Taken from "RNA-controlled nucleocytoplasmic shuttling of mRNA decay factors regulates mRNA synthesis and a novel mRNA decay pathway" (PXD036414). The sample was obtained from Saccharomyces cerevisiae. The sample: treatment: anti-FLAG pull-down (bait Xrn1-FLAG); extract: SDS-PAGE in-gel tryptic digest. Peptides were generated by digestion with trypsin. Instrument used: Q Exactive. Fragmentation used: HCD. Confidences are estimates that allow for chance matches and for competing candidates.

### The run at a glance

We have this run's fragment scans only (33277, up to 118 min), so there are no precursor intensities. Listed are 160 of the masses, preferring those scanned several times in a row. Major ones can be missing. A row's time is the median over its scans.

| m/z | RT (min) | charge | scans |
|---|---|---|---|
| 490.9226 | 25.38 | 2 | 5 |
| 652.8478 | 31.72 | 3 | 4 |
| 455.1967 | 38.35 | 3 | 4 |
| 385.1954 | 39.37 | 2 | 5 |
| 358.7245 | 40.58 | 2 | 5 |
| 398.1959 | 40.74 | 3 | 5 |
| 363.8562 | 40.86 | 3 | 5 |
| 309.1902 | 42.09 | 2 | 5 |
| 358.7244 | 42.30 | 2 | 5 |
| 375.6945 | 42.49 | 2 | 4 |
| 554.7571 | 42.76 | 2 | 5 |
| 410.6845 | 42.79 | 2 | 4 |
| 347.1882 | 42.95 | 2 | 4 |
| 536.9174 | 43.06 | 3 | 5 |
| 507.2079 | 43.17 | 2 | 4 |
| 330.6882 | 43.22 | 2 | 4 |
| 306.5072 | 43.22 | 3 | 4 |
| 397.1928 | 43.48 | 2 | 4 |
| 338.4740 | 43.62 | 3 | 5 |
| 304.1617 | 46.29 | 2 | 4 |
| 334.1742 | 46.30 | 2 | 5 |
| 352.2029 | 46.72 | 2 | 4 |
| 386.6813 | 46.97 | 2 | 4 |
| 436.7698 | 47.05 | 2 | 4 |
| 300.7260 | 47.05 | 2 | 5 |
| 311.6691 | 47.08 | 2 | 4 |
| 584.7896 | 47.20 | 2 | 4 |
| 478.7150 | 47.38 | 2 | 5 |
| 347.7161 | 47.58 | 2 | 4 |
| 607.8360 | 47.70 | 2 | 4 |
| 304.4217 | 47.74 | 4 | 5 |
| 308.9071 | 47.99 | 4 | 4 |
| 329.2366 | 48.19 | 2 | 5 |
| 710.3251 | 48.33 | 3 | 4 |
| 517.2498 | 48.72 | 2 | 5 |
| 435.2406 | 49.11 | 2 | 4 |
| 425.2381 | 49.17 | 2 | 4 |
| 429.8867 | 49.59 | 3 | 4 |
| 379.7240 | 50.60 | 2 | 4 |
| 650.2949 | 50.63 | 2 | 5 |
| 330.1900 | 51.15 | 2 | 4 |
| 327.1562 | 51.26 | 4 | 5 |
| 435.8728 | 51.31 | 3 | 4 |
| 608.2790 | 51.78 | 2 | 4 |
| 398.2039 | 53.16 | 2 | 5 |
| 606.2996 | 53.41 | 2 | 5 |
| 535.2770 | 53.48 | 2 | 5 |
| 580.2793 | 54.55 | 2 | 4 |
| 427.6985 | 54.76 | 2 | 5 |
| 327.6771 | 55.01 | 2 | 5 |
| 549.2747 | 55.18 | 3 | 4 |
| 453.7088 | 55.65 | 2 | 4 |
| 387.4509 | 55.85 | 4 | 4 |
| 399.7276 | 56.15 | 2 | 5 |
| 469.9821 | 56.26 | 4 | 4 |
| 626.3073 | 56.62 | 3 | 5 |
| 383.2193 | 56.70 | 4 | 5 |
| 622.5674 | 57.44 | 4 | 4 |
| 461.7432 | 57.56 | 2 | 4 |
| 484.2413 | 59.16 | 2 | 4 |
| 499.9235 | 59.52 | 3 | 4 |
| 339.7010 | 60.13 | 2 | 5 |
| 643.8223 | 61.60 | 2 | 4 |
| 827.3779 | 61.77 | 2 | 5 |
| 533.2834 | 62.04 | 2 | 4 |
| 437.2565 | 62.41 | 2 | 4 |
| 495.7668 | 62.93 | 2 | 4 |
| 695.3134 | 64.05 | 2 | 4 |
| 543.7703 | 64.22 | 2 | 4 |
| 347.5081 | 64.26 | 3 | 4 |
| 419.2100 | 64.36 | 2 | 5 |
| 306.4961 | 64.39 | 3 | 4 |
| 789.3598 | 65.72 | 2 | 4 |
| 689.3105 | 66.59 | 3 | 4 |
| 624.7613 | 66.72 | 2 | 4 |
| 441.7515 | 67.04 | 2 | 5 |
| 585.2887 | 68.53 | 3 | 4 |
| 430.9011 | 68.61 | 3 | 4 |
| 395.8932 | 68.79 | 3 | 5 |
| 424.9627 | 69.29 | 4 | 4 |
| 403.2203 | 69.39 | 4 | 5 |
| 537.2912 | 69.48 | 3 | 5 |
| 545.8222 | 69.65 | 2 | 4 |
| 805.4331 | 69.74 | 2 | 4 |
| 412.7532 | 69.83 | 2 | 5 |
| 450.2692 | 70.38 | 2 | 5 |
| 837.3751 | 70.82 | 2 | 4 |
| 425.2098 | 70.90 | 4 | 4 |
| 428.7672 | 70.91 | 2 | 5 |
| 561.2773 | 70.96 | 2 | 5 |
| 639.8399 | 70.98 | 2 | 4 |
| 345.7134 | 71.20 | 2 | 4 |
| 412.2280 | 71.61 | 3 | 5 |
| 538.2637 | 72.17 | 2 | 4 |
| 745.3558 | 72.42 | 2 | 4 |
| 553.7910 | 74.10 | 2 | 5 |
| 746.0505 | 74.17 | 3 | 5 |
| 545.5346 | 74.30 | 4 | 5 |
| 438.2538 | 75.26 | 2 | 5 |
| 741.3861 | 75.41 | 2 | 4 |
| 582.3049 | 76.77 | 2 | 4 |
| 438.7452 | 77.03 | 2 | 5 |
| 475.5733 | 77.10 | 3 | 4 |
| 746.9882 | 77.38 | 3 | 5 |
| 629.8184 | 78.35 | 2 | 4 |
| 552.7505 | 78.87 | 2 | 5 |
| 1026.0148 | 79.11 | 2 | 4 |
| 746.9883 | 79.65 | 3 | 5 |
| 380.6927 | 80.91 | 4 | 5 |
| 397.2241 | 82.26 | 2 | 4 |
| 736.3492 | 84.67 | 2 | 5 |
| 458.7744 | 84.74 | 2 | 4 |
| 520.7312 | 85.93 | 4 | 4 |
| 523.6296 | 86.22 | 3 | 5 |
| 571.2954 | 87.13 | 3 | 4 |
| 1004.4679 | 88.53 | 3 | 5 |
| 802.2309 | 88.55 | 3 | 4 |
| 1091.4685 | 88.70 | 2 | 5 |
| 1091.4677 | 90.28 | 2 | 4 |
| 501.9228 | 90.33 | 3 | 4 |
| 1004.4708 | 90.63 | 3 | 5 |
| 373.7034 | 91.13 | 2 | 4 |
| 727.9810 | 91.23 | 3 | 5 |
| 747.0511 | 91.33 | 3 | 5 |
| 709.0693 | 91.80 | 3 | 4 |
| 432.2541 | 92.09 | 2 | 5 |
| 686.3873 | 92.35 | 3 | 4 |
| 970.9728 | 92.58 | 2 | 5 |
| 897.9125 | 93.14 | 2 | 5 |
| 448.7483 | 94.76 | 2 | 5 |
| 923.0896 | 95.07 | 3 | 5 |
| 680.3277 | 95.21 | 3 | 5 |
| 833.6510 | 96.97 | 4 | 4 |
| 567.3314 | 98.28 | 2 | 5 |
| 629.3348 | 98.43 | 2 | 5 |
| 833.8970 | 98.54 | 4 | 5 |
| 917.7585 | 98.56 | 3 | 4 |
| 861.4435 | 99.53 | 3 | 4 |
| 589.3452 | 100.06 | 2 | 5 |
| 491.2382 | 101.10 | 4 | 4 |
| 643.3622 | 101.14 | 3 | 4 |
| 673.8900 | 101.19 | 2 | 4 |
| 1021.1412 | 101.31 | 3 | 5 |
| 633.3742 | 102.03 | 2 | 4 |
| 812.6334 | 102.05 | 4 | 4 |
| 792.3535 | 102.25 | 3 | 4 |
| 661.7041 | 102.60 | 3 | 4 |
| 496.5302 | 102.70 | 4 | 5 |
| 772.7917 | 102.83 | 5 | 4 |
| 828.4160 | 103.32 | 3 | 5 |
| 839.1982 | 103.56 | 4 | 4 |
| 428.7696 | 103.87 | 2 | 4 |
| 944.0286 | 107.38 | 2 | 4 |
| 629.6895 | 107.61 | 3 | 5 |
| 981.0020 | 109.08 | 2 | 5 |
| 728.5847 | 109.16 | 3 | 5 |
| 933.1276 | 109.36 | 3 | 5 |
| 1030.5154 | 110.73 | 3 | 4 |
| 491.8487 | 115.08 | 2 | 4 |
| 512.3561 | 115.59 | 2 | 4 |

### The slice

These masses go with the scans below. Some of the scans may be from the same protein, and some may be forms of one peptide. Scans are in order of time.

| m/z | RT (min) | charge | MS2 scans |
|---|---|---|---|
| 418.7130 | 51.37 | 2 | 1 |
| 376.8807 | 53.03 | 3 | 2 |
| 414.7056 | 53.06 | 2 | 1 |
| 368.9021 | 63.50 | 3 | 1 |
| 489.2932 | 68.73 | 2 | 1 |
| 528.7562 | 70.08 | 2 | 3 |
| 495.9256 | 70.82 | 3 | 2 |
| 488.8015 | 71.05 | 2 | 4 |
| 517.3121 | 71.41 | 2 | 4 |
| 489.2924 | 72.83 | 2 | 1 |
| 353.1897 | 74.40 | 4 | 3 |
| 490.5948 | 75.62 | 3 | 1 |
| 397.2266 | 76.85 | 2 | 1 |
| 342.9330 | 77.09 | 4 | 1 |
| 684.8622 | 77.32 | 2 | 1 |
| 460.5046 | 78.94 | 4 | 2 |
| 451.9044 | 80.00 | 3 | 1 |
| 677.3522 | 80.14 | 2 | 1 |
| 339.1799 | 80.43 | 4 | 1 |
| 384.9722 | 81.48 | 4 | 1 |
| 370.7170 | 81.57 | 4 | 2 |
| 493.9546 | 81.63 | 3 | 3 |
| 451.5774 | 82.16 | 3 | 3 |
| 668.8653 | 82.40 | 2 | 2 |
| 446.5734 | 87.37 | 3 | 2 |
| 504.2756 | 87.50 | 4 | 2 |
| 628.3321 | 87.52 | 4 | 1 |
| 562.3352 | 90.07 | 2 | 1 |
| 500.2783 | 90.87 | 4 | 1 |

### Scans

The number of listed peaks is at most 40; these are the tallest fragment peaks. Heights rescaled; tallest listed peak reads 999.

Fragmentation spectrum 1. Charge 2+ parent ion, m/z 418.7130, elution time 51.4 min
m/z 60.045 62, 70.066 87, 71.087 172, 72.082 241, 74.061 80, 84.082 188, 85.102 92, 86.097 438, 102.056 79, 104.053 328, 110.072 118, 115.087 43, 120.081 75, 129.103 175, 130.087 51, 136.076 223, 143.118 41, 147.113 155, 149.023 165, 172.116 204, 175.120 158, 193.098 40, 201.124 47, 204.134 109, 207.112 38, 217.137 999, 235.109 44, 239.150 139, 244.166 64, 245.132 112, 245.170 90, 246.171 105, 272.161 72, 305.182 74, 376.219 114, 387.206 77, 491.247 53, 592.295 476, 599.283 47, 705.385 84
Labelled peaks:
a2 217.137
y6 592.295
imm(L/I) 86.097
imm(M) 104.053
imm(K-NH3) 84.082
y1-H2O 129.103
y1 147.113
y4 376.219
b2 245.132
y2 204.134
y7 705.385
imm(T) 74.061
y3 305.182
y5 491.247
y1-NH3 130.087
Proposed sequence: MITDATGK
Probability correct: 0.99
From: 5'-3' exoribonuclease 1 (XRN1, P22147)

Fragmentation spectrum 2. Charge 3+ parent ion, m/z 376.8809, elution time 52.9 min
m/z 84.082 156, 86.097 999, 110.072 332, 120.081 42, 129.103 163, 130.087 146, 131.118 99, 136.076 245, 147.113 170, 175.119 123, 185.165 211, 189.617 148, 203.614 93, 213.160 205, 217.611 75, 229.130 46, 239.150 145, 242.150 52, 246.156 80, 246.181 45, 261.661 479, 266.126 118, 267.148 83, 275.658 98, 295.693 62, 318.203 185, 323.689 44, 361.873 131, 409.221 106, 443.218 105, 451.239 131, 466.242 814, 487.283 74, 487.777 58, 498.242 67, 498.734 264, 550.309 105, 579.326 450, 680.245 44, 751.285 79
Labelled peaks:
imm(L/I) 86.097
y4 466.242
y5 579.326
imm(H) 110.072
imm(Y) 136.076
internal-VL-CO 185.165
internal-VL 213.160
b3 451.239
y1 175.119
b2 266.126
y3 409.221
b4 550.309
b4^2 275.658
b4-NH3^2 267.148
y2 246.156
b3-NH3^2 217.611
y8-NH3^2 487.777
y2-NH3 229.130
b5-NH3^2 323.689
Proposed sequence: HQK[Carbamidomethyl]VLGYAR
Probability correct: 0.80
Other possibilities: [Carbamidomethyl]-HQKVLGYAR (prob. 0.05)
Positional isomers that this scan does not fully resolve.
From: 5'-3' exoribonuclease 1 (XRN1, P22147)

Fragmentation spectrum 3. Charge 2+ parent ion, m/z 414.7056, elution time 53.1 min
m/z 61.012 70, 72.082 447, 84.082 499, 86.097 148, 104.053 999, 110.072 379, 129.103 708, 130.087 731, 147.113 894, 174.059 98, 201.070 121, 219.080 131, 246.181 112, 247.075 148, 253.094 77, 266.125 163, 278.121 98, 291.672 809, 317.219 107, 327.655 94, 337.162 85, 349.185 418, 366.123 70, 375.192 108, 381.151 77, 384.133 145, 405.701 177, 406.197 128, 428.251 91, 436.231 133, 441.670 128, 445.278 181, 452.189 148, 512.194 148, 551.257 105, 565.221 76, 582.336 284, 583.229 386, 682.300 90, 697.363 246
Labelled peaks:
imm(M) 104.053
y1 147.113
y5^2 291.672
y1-NH3 130.087
y1-H2O 129.103
imm(K-NH3) 84.082
imm(V) 72.082
y6^2 349.185
b5 583.229
imm(H) 110.072
y5 582.336
y6 697.363
y4 445.278
precursor-H2O^2 405.701
internal-HQ 266.125
b2 247.075
internal-DHQA 452.189
b4 512.194
b3 384.133
internal-HQAV 436.231
a2 219.080
precursor-NH3^2 406.197
y2 246.181
y3 317.219
y4-NH3 428.251
b6 682.300
internal-HQA 337.162
internal-DH 253.094
internal-DHQ 381.151
b5-H2O 565.221
b3-H2O 366.123
Proposed sequence: MDHQAVK
Probability correct: 0.99
From: 5'-3' exoribonuclease 1 (XRN1, P22147)

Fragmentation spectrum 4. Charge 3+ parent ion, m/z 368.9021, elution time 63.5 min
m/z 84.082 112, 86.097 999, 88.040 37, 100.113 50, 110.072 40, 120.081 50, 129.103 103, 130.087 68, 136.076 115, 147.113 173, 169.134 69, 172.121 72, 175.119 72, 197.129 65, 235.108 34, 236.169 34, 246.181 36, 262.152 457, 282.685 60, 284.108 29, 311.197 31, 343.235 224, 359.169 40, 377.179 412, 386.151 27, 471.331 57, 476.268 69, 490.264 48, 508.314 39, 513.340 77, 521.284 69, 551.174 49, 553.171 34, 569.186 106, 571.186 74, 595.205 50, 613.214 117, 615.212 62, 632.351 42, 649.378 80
Labelled peaks:
imm(L/I) 86.097
y3 343.235
y1 147.113
imm(K-NH3) 84.082
y1-H2O 129.103
b6 649.378
y5 513.340
y3^2 172.121
internal-PV-CO 169.134
b4-NH3 476.268
y1-NH3 130.087
internal-PV 197.129
b6-NH3 632.351
imm(H) 110.072
y2 246.181
Proposed sequence: KHINVGIPVK
Probability correct: 0.99
From: 5'-3' exoribonuclease 1 (XRN1, P22147)

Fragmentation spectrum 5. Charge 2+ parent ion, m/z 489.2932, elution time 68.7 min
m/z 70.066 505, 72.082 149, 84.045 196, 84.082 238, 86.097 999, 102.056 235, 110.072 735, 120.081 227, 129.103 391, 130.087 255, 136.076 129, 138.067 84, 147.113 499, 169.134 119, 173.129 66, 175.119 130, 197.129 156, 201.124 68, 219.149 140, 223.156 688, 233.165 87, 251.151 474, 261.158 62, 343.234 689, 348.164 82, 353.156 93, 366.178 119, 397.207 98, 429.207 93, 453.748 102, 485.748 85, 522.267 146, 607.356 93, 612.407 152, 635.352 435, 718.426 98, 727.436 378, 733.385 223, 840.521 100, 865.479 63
Against scan 4, the neutral mass is about 127.11 Da lighter. Recurring here: that scan's y1 and y3. Moved by the same mass: scan 4's b6 to 522.267 (b5 here).
Labelled peaks:
imm(L/I) 86.097
imm(H) 110.072
y3 343.234
a2 223.156
imm(P) 70.066
y1 147.113
b2 251.151
b6 635.352
y1-H2O 129.103
y7 727.436
y1-NH3 130.087
imm(K-NH3) 84.082
internal-PV 197.129
y6 612.407
imm(V) 72.082
b5 522.267
b3 366.178
internal-PV-CO 169.134
y8 840.521
a6 607.356
b3-H2O 348.164
Proposed sequence: HIN[Deamidated]VGIPVK
Probability correct: 0.99
From: 5'-3' exoribonuclease 1 (XRN1, P22147)

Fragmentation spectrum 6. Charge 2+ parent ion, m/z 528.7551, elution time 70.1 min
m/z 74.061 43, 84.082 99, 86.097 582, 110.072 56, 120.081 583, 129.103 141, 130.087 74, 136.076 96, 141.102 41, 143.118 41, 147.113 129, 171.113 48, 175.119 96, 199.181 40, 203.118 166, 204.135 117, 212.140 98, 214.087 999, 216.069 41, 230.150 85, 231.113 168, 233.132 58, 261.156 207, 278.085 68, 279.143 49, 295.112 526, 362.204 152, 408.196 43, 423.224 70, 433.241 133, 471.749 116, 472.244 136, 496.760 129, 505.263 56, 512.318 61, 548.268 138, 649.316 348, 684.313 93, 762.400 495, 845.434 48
Labelled peaks: nothing assigned
Proposed sequence: no confident match

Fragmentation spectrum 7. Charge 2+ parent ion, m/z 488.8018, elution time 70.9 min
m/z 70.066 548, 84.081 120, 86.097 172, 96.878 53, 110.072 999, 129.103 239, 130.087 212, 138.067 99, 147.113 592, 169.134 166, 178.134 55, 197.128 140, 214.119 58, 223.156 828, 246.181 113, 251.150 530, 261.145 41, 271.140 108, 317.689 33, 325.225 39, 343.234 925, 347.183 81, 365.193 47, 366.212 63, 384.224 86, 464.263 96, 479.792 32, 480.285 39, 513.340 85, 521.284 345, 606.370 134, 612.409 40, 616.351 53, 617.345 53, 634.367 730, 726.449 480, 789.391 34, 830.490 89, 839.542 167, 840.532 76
Compared with scan 5, the neutral mass is about 0.98 Da lighter. Recurring here: scan 5's b2, y1, y3 and y6. Shifted by that mass: that scan's b3 to 365.193, b5 to 521.284, b6 to 634.367, y7 to 726.449, y8 to 839.542.
Labelled peaks:
imm(H) 110.072
y3 343.234
a2 223.156
b6 634.367
y1 147.113
imm(P) 70.066
b2 251.150
y7 726.449
b5 521.284
y1-H2O 129.103
y1-NH3 130.087
imm(L/I) 86.097
y8 839.542
internal-PV-CO 169.134
internal-PV 197.128
a6 606.370
imm(K-NH3) 84.081
y2 246.181
internal-NVG 271.140
b4 464.263
b8 830.490
internal-INVG 384.224
y5 513.340
b3-H2O 347.183
b7^2 366.212
internal-NV 214.119
b6-NH3 617.345
b6-H2O 616.351
b3 365.193
b5^2 261.145
y6 612.409
precursor-NH3^2 480.285
y3-H2O 325.225
b6^2 317.689
precursor-H2O^2 479.792
Proposed sequence: HINVGIPVK
Probability correct: 0.99
From: 5'-3' exoribonuclease 1 (XRN1, P22147)

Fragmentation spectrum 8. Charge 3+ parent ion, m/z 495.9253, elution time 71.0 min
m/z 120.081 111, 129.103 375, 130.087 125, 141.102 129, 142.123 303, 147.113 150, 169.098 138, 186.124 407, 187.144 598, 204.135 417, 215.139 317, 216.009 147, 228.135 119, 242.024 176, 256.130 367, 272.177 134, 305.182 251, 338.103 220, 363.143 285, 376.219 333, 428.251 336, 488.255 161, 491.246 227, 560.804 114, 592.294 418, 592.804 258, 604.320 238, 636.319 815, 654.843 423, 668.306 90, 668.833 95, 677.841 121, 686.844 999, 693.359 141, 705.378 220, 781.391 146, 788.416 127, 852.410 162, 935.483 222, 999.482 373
Against scan 1, this peptide measures about 649.34 Da heavier. The peaks in common include that scan's y1, y2, y3, y4, y5, y6 and y7.
Labelled peaks:
y12^2 686.844
y11^2 636.319
a2 187.144
y12-CH4SO^2 654.843
y6 592.294
y2 204.135
y2-H2O 186.124
y1-H2O 129.103
y9 999.482
y4 376.219
b2 215.139
y10^2 592.804
y3 305.182
y11-CH4SO^2 604.320
y5 491.246
y9-CH4SO 935.483
y7 705.378
y8 852.410
y1 147.113
b6 781.391
y8-CH4SO 788.416
y1-NH3 130.087
y12-H2O^2 677.841
y10-CH4SO^2 560.804
imm(F) 120.081
Proposed sequence: ITSK[Carbamidomethyl]FM[Oxidation]ITDATGK
Probability correct: 0.90
From: 5'-3' exoribonuclease 1 (XRN1, P22147)

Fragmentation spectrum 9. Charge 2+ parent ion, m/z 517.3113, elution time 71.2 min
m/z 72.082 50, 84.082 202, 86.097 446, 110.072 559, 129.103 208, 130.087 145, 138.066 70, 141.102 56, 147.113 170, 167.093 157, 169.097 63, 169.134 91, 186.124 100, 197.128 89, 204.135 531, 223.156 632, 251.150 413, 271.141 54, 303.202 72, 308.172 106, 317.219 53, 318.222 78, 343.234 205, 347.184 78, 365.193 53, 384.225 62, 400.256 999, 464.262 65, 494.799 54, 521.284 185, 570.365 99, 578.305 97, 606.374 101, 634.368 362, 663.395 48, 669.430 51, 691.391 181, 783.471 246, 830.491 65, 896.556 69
Labelled peaks: nothing assigned
Proposed sequence: unassigned

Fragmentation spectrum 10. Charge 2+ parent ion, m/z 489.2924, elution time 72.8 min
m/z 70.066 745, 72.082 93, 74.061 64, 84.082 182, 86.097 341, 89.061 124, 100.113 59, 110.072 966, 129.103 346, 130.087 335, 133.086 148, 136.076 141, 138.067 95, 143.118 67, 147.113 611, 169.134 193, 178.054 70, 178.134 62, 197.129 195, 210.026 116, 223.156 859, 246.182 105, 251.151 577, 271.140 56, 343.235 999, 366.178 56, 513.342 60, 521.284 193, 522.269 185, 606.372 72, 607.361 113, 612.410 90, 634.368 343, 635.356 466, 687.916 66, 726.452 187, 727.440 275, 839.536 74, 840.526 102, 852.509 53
Same precursor as scan 5, but 4 min later. Recurring here: that scan's b3, b5, b6, y1, y3, y6, y7 and y8.
Labelled peaks:
y3 343.235
imm(H) 110.072
a2 223.156
imm(P) 70.066
y1 147.113
b2 251.151
b6 635.356
y1-H2O 129.103
imm(L/I) 86.097
y1-NH3 130.087
y7 727.440
internal-PV 197.129
internal-PV-CO 169.134
b5 522.269
imm(K-NH3) 84.082
a6 607.361
y2 246.182
y8 840.526
imm(V) 72.082
y6 612.410
y5 513.342
b3 366.178
Proposed sequence: HIN[Deamidated]VGIPVK
Probability correct: 0.99
From: 5'-3' exoribonuclease 1 (XRN1, P22147)

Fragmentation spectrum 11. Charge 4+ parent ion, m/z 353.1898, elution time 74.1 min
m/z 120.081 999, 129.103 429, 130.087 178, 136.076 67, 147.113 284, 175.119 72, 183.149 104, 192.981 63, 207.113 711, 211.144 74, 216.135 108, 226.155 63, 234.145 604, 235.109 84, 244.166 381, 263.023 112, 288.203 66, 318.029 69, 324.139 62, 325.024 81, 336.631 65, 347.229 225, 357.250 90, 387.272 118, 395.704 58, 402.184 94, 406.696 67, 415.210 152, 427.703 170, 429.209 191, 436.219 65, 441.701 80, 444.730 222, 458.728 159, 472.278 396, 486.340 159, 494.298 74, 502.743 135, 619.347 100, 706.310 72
Labelled peaks:
imm(F) 120.081
y2 234.145
y1-H2O 129.103
y1 147.113
y3 347.229
y1-NH3 130.087
b7^2 458.728
y2-H2O 216.135
b6^2 402.184
y4 494.298
b5 706.310
Proposed sequence: [Carbamidomethyl]-NM[Oxidation]HLHPLFLSK
Probability correct: 0.30
Other possibilities: NM[Oxidation]HLH[Carbamidomethyl]PLFLSK (prob. 0.20); NM[Oxidation]H[Carbamidomethyl]LHPLFLSK (prob. 0.20)
Positional isomers that this scan does not fully resolve.
From: 5'-3' exoribonuclease 1 (XRN1, P22147), if the peptide is right

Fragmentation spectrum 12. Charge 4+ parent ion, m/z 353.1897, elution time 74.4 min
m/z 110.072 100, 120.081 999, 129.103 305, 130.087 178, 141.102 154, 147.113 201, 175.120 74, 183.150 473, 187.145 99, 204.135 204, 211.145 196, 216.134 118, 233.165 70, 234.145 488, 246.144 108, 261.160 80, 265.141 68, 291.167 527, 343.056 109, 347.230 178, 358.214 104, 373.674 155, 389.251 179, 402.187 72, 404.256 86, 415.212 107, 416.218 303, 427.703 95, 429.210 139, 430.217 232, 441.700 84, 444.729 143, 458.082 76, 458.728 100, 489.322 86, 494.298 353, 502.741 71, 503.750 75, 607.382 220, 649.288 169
Labelled peaks:
imm(F) 120.081
y2 234.145
y4 494.298
y1-H2O 129.103
y5 607.382
y1 147.113
y1-NH3 130.087
y3 347.230
y2-H2O 216.134
internal-PLF 358.214
b7^2 458.728
imm(H) 110.072
b6^2 402.187
Proposed sequence: [Carbamidomethyl]-NM[Oxidation]HLHPLFLSK
Probability correct: 0.30
Other possibilities: NM[Oxidation]HLH[Carbamidomethyl]PLFLSK (prob. 0.20); NM[Oxidation]H[Carbamidomethyl]LHPLFLSK (prob. 0.20)
Positional isomers that this scan does not fully resolve.
From: 5'-3' exoribonuclease 1 (XRN1, P22147), if the peptide is right

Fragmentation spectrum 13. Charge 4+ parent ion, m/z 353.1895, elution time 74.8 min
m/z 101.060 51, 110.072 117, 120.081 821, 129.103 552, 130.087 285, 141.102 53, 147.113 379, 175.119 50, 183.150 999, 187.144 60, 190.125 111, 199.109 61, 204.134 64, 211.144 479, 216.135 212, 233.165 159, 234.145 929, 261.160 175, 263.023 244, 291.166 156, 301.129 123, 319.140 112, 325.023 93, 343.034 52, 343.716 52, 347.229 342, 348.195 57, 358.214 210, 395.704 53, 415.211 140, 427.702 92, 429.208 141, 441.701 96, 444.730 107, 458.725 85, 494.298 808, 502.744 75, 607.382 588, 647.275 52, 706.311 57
Labelled peaks:
internal-PL-CO 183.150
y2 234.145
imm(F) 120.081
y4 494.298
y5 607.382
y1-H2O 129.103
internal-PL 211.144
y1 147.113
y3 347.229
y1-NH3 130.087
y2-H2O 216.135
internal-PLF 358.214
internal-LF 261.160
internal-LF-CO 233.165
imm(H) 110.072
b7^2 458.725
internal-FLS 348.195
b5 706.311
y6-H2O^2 343.716
Proposed sequence: [Carbamidomethyl]-NM[Oxidation]HLHPLFLSK
Probability correct: 0.35
Other possibilities: NM[Oxidation]HLH[Carbamidomethyl]PLFLSK (prob. 0.15); NM[Oxidation]H[Carbamidomethyl]LHPLFLSK (prob. 0.15)
Positional isomers that this scan does not fully resolve.
From: 5'-3' exoribonuclease 1 (XRN1, P22147), if the peptide is right

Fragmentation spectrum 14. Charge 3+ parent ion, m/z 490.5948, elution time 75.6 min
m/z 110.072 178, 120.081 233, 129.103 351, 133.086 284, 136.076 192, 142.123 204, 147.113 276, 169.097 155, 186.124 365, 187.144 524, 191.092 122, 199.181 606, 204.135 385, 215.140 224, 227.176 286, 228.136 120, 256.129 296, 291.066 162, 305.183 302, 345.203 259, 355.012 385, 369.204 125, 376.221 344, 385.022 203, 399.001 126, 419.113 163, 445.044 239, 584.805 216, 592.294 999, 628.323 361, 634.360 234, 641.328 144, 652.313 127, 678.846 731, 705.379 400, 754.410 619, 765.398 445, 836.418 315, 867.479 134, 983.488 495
Against scan 8, the neutral mass is about 15.99 Da lighter. Recurring here: scan 8's b2, y1, y2, y3, y4, y6 and y7. Moved by the same mass, divided by the ion's charge: scan 8's b6 to 765.398, y8 to 836.418, y9 to 983.488, y10^2 to 584.805, y11^2 to 628.323.
Labelled peaks:
y6 592.294
y12^2 678.846
a2 187.144
y9 983.488
b6 765.398
y7 705.379
y2 204.135
y2-H2O 186.124
y11^2 628.323
y1-H2O 129.103
y4 376.221
y8 836.418
y3 305.183
y1 147.113
b5 634.360
imm(F) 120.081
b2 215.140
y10^2 584.805
Proposed sequence: ITSK[Carbamidomethyl]FMITDATGK
Probability correct: 0.90
From: 5'-3' exoribonuclease 1 (XRN1, P22147)

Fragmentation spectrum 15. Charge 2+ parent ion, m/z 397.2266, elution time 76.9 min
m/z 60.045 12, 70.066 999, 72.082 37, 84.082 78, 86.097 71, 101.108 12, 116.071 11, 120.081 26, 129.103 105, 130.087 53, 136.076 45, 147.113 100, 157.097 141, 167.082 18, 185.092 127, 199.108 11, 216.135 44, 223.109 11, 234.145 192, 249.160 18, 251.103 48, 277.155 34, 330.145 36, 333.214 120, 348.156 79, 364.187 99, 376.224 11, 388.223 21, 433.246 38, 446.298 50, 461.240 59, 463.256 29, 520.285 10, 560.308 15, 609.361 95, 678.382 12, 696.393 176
Labelled peaks:
imm(P) 70.066
y2 234.145
y6 696.393
a2 157.097
b2 185.092
y3 333.214
y1-H2O 129.103
y1 147.113
internal-SYI 364.187
y5 609.361
b3 348.156
imm(K-NH3) 84.082
imm(L/I) 86.097
b4 461.240
y1-NH3 130.087
y4 446.298
internal-SY 251.103
imm(Y) 136.076
y2-H2O 216.135
a4 433.246
imm(V) 72.082
b3-H2O 330.145
internal-YI 277.155
internal-SYIV 463.256
precursor-H2O^2 388.223
internal-YI-CO 249.160
b2-H2O 167.082
b5 560.308
y6-H2O 678.382
imm(S) 60.045
imm(K) 101.108
internal-YIV 376.224
internal-SY-CO 223.109
Proposed sequence: PSYIVSK
Probability correct: 0.99
From: 5'-3' exoribonuclease 1 (XRN1, P22147)

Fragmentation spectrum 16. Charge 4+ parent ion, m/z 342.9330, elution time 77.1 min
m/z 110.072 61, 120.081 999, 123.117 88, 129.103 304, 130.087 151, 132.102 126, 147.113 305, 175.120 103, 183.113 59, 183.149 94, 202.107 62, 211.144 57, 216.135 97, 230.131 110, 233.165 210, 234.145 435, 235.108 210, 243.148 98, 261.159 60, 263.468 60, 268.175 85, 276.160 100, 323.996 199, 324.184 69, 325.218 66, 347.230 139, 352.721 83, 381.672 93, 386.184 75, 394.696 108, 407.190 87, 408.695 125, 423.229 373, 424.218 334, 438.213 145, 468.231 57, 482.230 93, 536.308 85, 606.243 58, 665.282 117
Labelled peaks:
imm(F) 120.081
y2 234.145
y1 147.113
y1-H2O 129.103
internal-LF-CO 233.165
y1-NH3 130.087
b7^2 438.213
y3 347.230
b5 665.282
y2-H2O 216.135
internal-PL-CO 183.149
b6^2 381.672
y6^2 352.721
imm(H) 110.072
internal-LF 261.159
internal-PL 211.144
Proposed sequence: NM[Dioxidation]HLHPLFLSK
Probability correct: 0.80
From: 5'-3' exoribonuclease 1 (XRN1, P22147), if the peptide is right

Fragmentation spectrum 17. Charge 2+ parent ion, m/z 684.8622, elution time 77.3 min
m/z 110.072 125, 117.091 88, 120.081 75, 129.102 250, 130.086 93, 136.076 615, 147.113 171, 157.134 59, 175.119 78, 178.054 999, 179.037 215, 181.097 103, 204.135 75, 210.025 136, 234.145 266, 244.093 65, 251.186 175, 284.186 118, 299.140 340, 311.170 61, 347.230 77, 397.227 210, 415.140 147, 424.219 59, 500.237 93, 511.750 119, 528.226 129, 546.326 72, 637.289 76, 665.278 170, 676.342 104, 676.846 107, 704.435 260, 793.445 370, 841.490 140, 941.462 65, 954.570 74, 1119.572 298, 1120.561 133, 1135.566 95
Labelled peaks:
y2 234.145
y6 704.435
y1-H2O 129.102
y1 147.113
b5 665.278
b3 415.140
y7 841.490
b4 528.226
imm(H) 110.072
b8^2 511.750
precursor-NH3^2 13C 676.846
precursor-NH3^2 676.342
b9 1135.566
y1-NH3 130.086
y3 347.230
a5 637.289
imm(F) 120.081
y8 954.570
Proposed sequence: NM[Oxidation]H[Oxidation]LHPLFLSK
Probability correct: 0.60
From: 5'-3' exoribonuclease 1 (XRN1, P22147), if the peptide is right

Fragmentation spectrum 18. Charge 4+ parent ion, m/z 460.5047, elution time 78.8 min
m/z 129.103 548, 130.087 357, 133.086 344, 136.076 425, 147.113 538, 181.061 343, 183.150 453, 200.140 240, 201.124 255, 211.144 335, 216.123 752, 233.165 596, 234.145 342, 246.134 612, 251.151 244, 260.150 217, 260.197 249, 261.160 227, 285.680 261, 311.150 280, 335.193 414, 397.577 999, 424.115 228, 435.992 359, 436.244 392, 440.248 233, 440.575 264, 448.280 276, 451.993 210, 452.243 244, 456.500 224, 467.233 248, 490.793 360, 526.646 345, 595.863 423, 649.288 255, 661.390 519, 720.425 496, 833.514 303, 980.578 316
Labelled peaks:
y10^3 397.577
y1-H2O 129.103
y1 147.113
y6 720.425
y10^2 595.863
y3 335.193
y8^2 490.793
y1-NH3 130.087
y13^3 526.646
y2 234.145
y8 980.578
y7 833.514
y4 448.280
b5 649.288
Proposed sequence: NM[Oxidation]HLHPLFLSK[Carbamidomethyl]ITSK
Probability correct: 0.70
From: 5'-3' exoribonuclease 1 (XRN1, P22147), if the peptide is right

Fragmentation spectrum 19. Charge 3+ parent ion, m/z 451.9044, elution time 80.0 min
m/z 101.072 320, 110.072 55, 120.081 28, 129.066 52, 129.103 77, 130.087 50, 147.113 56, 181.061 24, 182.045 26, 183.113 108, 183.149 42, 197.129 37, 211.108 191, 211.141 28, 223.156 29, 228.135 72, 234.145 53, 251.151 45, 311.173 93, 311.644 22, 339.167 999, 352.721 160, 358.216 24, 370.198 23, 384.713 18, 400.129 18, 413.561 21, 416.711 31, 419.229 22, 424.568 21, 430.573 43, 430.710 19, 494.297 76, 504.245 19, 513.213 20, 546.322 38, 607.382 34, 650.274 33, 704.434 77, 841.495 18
Labelled peaks:
y6^2 352.721
y6 704.434
y1-H2O 129.103
y4 494.297
y1 147.113
imm(H) 110.072
y2 234.145
y1-NH3 130.087
precursor-CH4SO^3 430.573
y9^2 546.322
y5 607.382
b5 650.274
imm(F) 120.081
internal-PLF 358.216
y10^3 413.561
b4 513.213
b7^2 430.710
b8^2 504.245
b3 400.129
y7 841.495
Proposed sequence: N[Deamidated]M[Oxidation]HLHPLFLSK
Probability correct: 0.99
From: 5'-3' exoribonuclease 1 (XRN1, P22147)

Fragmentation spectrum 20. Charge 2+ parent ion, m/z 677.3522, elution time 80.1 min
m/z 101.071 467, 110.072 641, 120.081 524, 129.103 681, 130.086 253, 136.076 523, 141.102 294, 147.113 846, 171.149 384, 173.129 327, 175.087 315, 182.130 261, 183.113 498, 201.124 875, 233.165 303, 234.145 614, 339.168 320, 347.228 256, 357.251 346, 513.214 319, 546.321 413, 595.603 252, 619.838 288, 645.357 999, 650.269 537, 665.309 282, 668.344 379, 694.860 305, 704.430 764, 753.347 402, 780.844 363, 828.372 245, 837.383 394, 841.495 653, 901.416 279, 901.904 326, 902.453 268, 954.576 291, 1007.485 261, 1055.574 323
Same neutral mass as scan 19, in a different charge state and at about the same time. Shared peaks include scan 19's b4, b5, y1, y2, y6, y7 and y9^2.
Labelled peaks:
precursor-CH4SO^2 645.357
internal-LS 201.124
y1 147.113
y6 704.430
y1-H2O 129.103
y7 841.495
imm(H) 110.072
y2 234.145
b5 650.269
imm(F) 120.081
internal-LS-H2O 183.113
y9^2 546.321
precursor-H2O^2 668.344
internal-LS-CO 173.129
b4 513.214
y8 954.576
y10^2 619.838
b8 1007.485
y3 347.228
y1-NH3 130.086
Proposed sequence: N[Deamidated]M[Oxidation]HLHPLFLSK
Probability correct: 0.99
From: 5'-3' exoribonuclease 1 (XRN1, P22147)

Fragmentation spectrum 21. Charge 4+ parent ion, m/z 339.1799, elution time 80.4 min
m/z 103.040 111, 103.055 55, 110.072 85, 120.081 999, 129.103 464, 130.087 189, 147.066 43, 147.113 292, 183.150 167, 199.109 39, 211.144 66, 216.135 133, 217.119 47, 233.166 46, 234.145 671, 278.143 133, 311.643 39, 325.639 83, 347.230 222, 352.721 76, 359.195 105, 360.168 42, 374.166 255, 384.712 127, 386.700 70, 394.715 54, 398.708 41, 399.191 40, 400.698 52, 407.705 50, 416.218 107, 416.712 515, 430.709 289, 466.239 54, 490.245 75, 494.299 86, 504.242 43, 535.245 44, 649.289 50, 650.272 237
Same neutral mass as scan 20, at another charge and at about the same time. Shared peaks include scan 20's b5, y1, y2 and y3.
Labelled peaks:
imm(F) 120.081
y2 234.145
y1-H2O 129.103
y1 147.113
b7^2 430.709
b6^2 374.166
b5 650.272
y3 347.230
y1-NH3 130.087
internal-PL-CO 183.150
y2-H2O 216.135
y4 494.299
imm(H) 110.072
b5^2 325.639
y6^2 352.721
internal-PL 211.144
y2-NH3 217.119
internal-M[Oxidation]HLH 535.245
b8^2 504.242
Proposed sequence: N[Deamidated]M[Oxidation]HLHPLFLSK
Probability correct: 0.90
From: 5'-3' exoribonuclease 1 (XRN1, P22147)

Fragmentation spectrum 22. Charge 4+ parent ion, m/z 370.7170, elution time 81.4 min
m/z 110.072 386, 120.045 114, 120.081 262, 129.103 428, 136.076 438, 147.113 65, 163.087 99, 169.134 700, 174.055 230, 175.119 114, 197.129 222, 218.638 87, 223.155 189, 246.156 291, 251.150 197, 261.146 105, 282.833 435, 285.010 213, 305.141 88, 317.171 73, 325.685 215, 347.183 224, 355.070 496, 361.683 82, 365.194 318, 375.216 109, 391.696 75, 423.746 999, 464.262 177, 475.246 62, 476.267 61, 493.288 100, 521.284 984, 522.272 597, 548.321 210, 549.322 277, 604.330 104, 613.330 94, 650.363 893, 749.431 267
Compared with scan 7, the neutral mass is about 503.25 Da heavier. The peaks in common include scan 7's b2, b3, b4, b5 and b5^2. Moved by the same mass: scan 7's y1 to 650.363 (y5 here), y2 to 749.431 (y6 here).
Labelled peaks:
y7^2 423.746
b5 521.284
y5 650.363
internal-PV-CO 169.134
y4 522.272
y7^3 282.833
imm(H) 110.072
b3 365.194
y2 246.156
y10-H2O^2 549.322
y6 749.431
imm(F) 120.081
b3-H2O 347.183
internal-PV 197.129
y5^2 325.685
b2 251.150
a2 223.155
b4 464.262
y1 175.119
y6^2 375.216
b5^2 261.146
a5 493.288
y5-NH3^2 317.171
Proposed sequence: HINVGIPVKFEAR
Probability correct: 0.99
From: 5'-3' exoribonuclease 1 (XRN1, P22147)

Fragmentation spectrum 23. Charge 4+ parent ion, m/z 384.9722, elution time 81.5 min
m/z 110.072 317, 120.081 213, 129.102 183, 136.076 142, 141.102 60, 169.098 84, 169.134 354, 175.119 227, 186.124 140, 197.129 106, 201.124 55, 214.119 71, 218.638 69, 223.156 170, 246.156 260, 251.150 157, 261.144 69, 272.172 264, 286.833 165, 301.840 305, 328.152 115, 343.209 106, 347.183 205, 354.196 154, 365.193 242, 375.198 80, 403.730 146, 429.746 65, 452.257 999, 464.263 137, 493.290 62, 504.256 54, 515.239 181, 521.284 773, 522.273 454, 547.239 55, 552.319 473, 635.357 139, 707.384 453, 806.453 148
Against scan 22, this peptide measures about 57.02 Da heavier. Recurring here: scan 22's b2, b3, b4, b5, b5^2, y1 and y2. Shifted by that mass, divided by the ion's charge: that scan's y5 to 707.384, y5^2 to 354.196, y6 to 806.453, y6^2 to 403.730, y7^2 to 452.257.
Labelled peaks:
y7^2 452.257
b5 521.284
y5 707.384
internal-PV-CO 169.134
imm(H) 110.072
y7^3 301.840
y2 246.156
b3 365.193
y1 175.119
imm(F) 120.081
b3-H2O 347.183
a2 223.156
b2 251.150
y5^2 354.196
y6 806.453
y6^2 403.730
internal-NV-CO 186.124
y11-NH3^2 635.357
b4 464.263
internal-PV 197.129
y3 375.198
internal-NV 214.119
b5^2 261.144
a5 493.290
b5-NH3 504.256
Proposed sequence: HINVGIPVK[Carbamidomethyl]FEAR
Probability correct: 0.75
From: 5'-3' exoribonuclease 1 (XRN1, P22147), if the peptide is right

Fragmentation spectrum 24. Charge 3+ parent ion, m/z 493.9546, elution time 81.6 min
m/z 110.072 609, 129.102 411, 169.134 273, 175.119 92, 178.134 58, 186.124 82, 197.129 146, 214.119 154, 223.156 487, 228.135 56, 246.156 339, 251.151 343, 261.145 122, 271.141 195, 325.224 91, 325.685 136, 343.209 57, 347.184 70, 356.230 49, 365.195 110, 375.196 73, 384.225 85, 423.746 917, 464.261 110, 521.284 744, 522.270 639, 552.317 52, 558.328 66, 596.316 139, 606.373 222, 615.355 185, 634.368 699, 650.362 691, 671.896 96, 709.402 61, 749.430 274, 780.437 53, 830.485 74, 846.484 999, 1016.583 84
The same neutral mass as scan 22, in a different charge state and at about the same time. The peaks in common include that scan's b5^2, y1, y2, y4, y5, y5^2, y6 and y7^2.
Labelled peaks:
y7 846.484
y7^2 423.746
b5 521.284
b6 634.368
y5 650.362
y4 522.270
imm(H) 110.072
a2 223.156
b2 251.151
y2 246.156
y6 749.430
internal-PV-CO 169.134
a6 606.373
internal-NVG 271.141
y11^2 615.355
internal-NV 214.119
internal-PV 197.129
y5^2 325.685
b5^2 261.145
b4 464.261
b3 365.195
y12^2 671.896
y1 175.119
internal-PVK 325.224
internal-INVG 384.225
y9 1016.583
internal-NV-CO 186.124
b8 830.485
y3 375.196
b3-H2O 347.184
y10^2 558.328
internal-IN 228.135
Proposed sequence: HINVGIPVKFEAR
Probability correct: 0.99
From: 5'-3' exoribonuclease 1 (XRN1, P22147)

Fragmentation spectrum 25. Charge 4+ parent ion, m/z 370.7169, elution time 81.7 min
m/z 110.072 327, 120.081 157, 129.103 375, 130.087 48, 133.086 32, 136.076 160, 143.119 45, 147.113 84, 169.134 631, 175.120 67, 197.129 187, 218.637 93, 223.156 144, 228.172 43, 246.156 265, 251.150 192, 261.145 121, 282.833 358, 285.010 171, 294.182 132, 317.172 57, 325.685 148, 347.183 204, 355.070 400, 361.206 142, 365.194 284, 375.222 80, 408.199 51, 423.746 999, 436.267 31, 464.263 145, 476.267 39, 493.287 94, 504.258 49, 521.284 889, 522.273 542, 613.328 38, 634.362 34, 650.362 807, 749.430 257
Same precursor as scan 22 and at about the same time. Shared peaks include that scan's y2, y4, y5, y5^2, y6, y6^2, y7^2 and y7^3.
Labelled peaks:
y7^2 423.746
b5 521.284
y5 650.362
internal-PV-CO 169.134
y4 522.273
y7^3 282.833
imm(H) 110.072
b3 365.194
y2 246.156
y6 749.430
b3-H2O 347.183
b2 251.150
internal-PV 197.129
imm(F) 120.081
y5^2 325.685
b4 464.263
a2 223.156
b5^2 261.145
a5 493.287
y6^2 375.222
y1 175.120
y5-NH3^2 317.172
b5-NH3 504.258
internal-VK 228.172
b6 634.362
a4 436.267
Proposed sequence: HINVGIPVKFEAR
Probability correct: 0.99
From: 5'-3' exoribonuclease 1 (XRN1, P22147)

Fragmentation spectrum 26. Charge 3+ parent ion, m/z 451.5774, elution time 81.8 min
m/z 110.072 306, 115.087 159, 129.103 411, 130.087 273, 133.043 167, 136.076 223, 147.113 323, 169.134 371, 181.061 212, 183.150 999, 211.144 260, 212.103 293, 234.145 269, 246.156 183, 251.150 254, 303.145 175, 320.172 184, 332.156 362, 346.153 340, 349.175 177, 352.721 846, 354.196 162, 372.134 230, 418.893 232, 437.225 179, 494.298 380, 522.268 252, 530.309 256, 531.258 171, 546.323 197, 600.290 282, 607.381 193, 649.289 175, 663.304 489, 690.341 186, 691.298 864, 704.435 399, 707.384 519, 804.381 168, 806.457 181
Against scan 20, the neutral mass is about 0.98 Da lighter. Shared peaks include scan 20's y1, y2, y6 and y9^2. Moved by the same mass: that scan's b5 to 649.289.
Labelled peaks:
y6^2 352.721
y1-H2O 129.103
y6 704.435
y4 494.298
y1 147.113
imm(H) 110.072
y1-NH3 130.087
y2 234.145
y9^2 546.323
y5 607.381
b5 649.289
Proposed sequence: NM[Oxidation]HLHPLFLSK
Probability correct: 0.99
From: 5'-3' exoribonuclease 1 (XRN1, P22147)

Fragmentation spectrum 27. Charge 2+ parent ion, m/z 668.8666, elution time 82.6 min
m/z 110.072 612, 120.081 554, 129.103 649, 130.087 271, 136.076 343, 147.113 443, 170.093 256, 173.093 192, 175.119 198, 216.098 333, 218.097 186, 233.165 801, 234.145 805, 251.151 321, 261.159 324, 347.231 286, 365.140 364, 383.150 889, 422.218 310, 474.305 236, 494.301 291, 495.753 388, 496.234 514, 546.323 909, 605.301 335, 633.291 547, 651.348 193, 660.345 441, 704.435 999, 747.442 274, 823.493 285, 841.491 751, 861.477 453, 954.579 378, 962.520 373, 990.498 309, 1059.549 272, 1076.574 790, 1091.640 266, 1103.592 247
Against scan 26, the neutral mass is about 15.99 Da lighter. The peaks in common include that scan's y1, y2, y4, y6 and y9^2. Shifted by that mass: that scan's b5 to 633.291.
Labelled peaks:
y6 704.435
y9^2 546.323
b3 383.150
y2 234.145
internal-LF-CO 233.165
y7 841.491
y1-H2O 129.103
imm(H) 110.072
imm(F) 120.081
b5 633.291
b4 496.234
y1 147.113
precursor-NH3^2 660.345
b8^2 495.753
y8 954.579
b3-H2O 365.140
a5 605.301
internal-LF 261.159
internal-HL 251.151
b7^2 422.218
b8 990.498
y4 494.301
y3 347.231
y7-H2O 823.493
y1-NH3 130.087
y9 1091.640
b9 1103.592
a2 218.097
Proposed sequence: NMHLHPLFLSK
Probability correct: 0.99
From: 5'-3' exoribonuclease 1 (XRN1, P22147)

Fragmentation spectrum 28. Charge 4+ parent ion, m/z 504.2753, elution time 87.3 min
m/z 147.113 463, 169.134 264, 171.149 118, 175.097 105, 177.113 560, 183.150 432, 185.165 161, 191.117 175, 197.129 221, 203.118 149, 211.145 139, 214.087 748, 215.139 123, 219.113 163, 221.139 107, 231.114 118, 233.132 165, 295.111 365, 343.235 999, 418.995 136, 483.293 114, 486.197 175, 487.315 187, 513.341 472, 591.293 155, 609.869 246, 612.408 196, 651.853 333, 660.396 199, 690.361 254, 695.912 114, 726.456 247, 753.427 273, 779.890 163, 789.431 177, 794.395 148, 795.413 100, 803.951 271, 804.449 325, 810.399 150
Labelled peaks:
y3 343.235
y5 513.341
y1 147.113
internal-IP-CO 183.150
b2 295.111
y15^2 13C 804.449
y14^2 753.427
y15^2 803.951
internal-PV-CO 169.134
y7 726.456
y11^2 609.869
internal-PV 197.129
y12^2 660.396
y6 612.408
b14^2 779.890
internal-IP 211.145
internal-IT 215.139
b2-CH4SO 231.114
y13^2 695.912
Proposed sequence: FM[Oxidation]ITDATGKH[Carbamidomethyl]INVGIPVK
Probability correct: 0.35
Other possibilities: FM[Oxidation]ITDATGK[Carbamidomethyl]HINVGIPVK (prob. 0.35)
Positional isomers that this scan does not fully resolve.
From: 5'-3' exoribonuclease 1 (XRN1, P22147), if the peptide is right

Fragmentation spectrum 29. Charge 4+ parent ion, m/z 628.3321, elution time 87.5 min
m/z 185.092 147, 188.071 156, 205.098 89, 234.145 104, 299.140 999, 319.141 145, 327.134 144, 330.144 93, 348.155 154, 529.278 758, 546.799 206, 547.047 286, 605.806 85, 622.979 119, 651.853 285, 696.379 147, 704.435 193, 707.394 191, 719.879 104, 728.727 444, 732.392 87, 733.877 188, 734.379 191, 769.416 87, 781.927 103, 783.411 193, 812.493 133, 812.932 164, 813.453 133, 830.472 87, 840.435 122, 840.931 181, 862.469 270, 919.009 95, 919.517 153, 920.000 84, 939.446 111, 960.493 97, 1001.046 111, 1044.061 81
Labelled peaks:
a2 299.140
y18^3 728.727
y18^4 13C 547.047
y14^2 862.469
y18^4 546.799
y6 704.435
y13^2 812.932
internal-YPS 348.155
y15^2 13C 919.517
y17^3 696.379
b2 327.134
y2 234.145
y15^2 919.009
internal-YPS-H2O 330.144
y14-CH4SO^2 830.472
y12^2 769.416
y17^2 1044.061
Proposed sequence: YYPSYIVSKNM[Oxidation]HLH[Carbamidomethyl]PLFLSK
Probability correct: 0.15
Other possibilities: YYPSYIVSKNM[Oxidation]H[Carbamidomethyl]LHPLFLSK (prob. 0.10); YYPSYIVSK[Carbamidomethyl]NM[Oxidation]HLHPLFLSK (prob. 0.10)
Positional isomers that this scan does not fully resolve.
From: 5'-3' exoribonuclease 1 (XRN1, P22147), if the peptide is right

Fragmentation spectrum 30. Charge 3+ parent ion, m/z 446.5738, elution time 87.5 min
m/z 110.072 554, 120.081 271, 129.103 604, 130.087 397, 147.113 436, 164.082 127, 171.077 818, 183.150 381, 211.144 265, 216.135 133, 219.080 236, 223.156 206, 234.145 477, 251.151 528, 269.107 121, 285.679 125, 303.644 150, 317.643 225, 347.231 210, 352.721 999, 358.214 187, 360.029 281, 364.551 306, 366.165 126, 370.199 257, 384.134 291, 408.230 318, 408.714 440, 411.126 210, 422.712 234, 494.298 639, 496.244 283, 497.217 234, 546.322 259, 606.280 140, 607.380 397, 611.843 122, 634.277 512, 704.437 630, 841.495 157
Against scan 27, the neutral mass is about 0.98 Da heavier. The peaks in common include that scan's y1, y2, y3, y4, y6, y7 and y9^2. Shifted by that mass, divided by the ion's charge: scan 27's b3 to 384.134, b4 to 497.217, b5 to 634.277, b7^2 to 422.712, b8^2 to 496.244.
Labelled peaks:
y6^2 352.721
y4 494.298
y6 704.437
y1-H2O 129.103
imm(H) 110.072
internal-HL 251.151
b5 634.277
y2 234.145
y1 147.113
y1-NH3 130.087
y5 607.380
internal-PL-CO 183.150
y10^3 408.230
y9^3 364.551
b3 384.134
b8^2 496.244
imm(F) 120.081
internal-PL 211.144
y9^2 546.322
a2 219.080
b4 497.217
b7^2 422.712
b5^2 317.643
y3 347.231
internal-HL-CO 223.156
internal-PLF 358.214
y7 841.495
a5 606.280
y2-H2O 216.135
b6^2 366.165
y10^2 611.843
internal-MH 269.107
Proposed sequence: N[Deamidated]MHLHPLFLSK
Probability correct: 0.99
From: 5'-3' exoribonuclease 1 (XRN1, P22147)

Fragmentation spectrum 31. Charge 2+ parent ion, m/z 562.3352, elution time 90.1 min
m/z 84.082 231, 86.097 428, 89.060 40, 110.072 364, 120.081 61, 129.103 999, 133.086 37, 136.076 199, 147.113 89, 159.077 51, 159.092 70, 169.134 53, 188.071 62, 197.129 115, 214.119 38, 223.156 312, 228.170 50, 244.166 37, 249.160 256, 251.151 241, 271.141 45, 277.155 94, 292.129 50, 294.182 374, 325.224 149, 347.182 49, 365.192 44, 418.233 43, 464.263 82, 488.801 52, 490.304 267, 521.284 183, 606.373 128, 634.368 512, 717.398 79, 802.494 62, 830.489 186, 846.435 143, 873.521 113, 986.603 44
Relative to scan 7, the neutral mass is about 147.07 Da heavier. The peaks in common include that scan's b2, b3, b4, b5, b6 and b8. Moved by the same mass: that scan's y1 to 294.182 (y2 here), y3 to 490.304 (y4 here), y7 to 873.521 (y8 here), y8 to 986.603 (y9 here).
Labelled peaks:
b6 634.368
imm(L/I) 86.097
y2 294.182
imm(H) 110.072
a2 223.156
y4 490.304
b2 251.151
imm(K-NH3) 84.082
b8 830.489
b5 521.284
internal-PVK 325.224
a6 606.373
internal-PV 197.129
y8 873.521
y2-NH3 277.155
b4 464.263
a8 802.494
imm(F) 120.081
internal-PV-CO 169.134
internal-VK 228.170
b3-H2O 347.182
internal-NVG 271.141
b3 365.192
y9 986.603
internal-NV 214.119
Proposed sequence: HINVGIPVKF
Probability correct: 0.99
From: 5'-3' exoribonuclease 1 (XRN1, P22147)

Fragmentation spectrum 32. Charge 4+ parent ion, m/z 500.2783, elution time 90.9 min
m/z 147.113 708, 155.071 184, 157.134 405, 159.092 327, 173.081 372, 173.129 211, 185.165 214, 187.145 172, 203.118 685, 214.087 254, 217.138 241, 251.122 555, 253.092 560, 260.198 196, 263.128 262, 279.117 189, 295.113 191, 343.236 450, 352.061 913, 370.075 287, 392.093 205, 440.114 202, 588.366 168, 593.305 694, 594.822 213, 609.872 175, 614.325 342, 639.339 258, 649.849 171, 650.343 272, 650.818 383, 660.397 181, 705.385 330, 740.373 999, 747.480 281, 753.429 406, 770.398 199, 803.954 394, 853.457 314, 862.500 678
Labelled peaks:
y1 147.113
a2 251.122
y3 343.236
y14^2 753.429
y15^2 803.954
b2 279.117
y12^2 660.397
y11^2 609.872
Proposed sequence: FMITDATGKH[Carbamidomethyl]INVGIPVK
Probability correct: 0.20
Other possibilities: FMITDATGK[Carbamidomethyl]HINVGIPVK (prob. 0.20)
Positional isomers that this scan does not fully resolve.
From: 5'-3' exoribonuclease 1 (XRN1, P22147), if the peptide is right

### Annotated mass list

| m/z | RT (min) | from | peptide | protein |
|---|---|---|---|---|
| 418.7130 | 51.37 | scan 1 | MITDATGK | XRN1 |
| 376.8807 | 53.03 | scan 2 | HQK[Carbamidomethyl]VLGYAR (site uncertain) | XRN1 |
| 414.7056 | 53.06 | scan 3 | MDHQAVK | XRN1 |
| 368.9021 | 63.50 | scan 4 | KHINVGIPVK | XRN1 |
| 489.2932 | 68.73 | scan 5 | HIN[Deamidated]VGIPVK | XRN1 |
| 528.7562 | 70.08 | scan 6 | unassigned | - |
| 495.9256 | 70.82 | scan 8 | ITSK[Carbamidomethyl]FM[Oxidation]ITDATGK | XRN1 |
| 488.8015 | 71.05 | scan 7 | HINVGIPVK | XRN1 |
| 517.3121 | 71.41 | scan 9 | unassigned | - |
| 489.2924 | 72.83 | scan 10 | HIN[Deamidated]VGIPVK | XRN1 |
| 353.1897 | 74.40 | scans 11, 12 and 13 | [Carbamidomethyl]-NM[Oxidation]HLHPLFLSK (only a guess) | XRN1, if the peptide is right |
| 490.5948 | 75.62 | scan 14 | ITSK[Carbamidomethyl]FMITDATGK | XRN1 |
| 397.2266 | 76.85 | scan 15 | PSYIVSK | XRN1 |
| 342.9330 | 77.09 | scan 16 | NM[Dioxidation]HLHPLFLSK (uncertain) | XRN1, if the peptide is right |
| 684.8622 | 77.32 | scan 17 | NM[Oxidation]H[Oxidation]LHPLFLSK (uncertain) | XRN1, if the peptide is right |
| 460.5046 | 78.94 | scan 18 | NM[Oxidation]HLHPLFLSK[Carbamidomethyl]ITSK (uncertain) | XRN1, if the peptide is right |
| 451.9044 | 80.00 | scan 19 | N[Deamidated]M[Oxidation]HLHPLFLSK | XRN1 |
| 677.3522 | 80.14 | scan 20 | N[Deamidated]M[Oxidation]HLHPLFLSK | XRN1 |
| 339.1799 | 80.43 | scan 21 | N[Deamidated]M[Oxidation]HLHPLFLSK | XRN1 |
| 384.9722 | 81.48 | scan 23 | HINVGIPVK[Carbamidomethyl]FEAR (uncertain) | XRN1, if the peptide is right |
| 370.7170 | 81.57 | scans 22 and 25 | HINVGIPVKFEAR | XRN1 |
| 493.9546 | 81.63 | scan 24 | HINVGIPVKFEAR | XRN1 |
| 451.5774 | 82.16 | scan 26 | NM[Oxidation]HLHPLFLSK | XRN1 |
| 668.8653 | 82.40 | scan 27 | NMHLHPLFLSK | XRN1 |
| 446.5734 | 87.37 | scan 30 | N[Deamidated]MHLHPLFLSK | XRN1 |
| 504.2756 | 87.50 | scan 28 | FM[Oxidation]ITDATGKH[Carbamidomethyl]INVGIPVK (only a guess) | XRN1, if the peptide is right |
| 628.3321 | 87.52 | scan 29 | YYPSYIVSKNM[Oxidation]HLH[Carbamidomethyl]PLFLSK (only a guess) | XRN1, if the peptide is right |
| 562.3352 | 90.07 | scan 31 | HINVGIPVKF | XRN1 |
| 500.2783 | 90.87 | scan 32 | FMITDATGKH[Carbamidomethyl]INVGIPVK (only a guess) | XRN1, if the peptide is right |

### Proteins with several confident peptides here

- Scans 1, 2, 3, 4, 5, 7, 8, 10, 14, 15, 19, 20, 21, 22, 24, 25, 26, 27, 30 and 31: 10 peptides of 5'-3' exoribonuclease 1 (XRN1, P22147). These scans cover residues 974-980 and 983-1035 of its 1528 residues. Scans 11, 12, 13, 16, 17, 18, 23, 28, 29 and 32 may belong here too.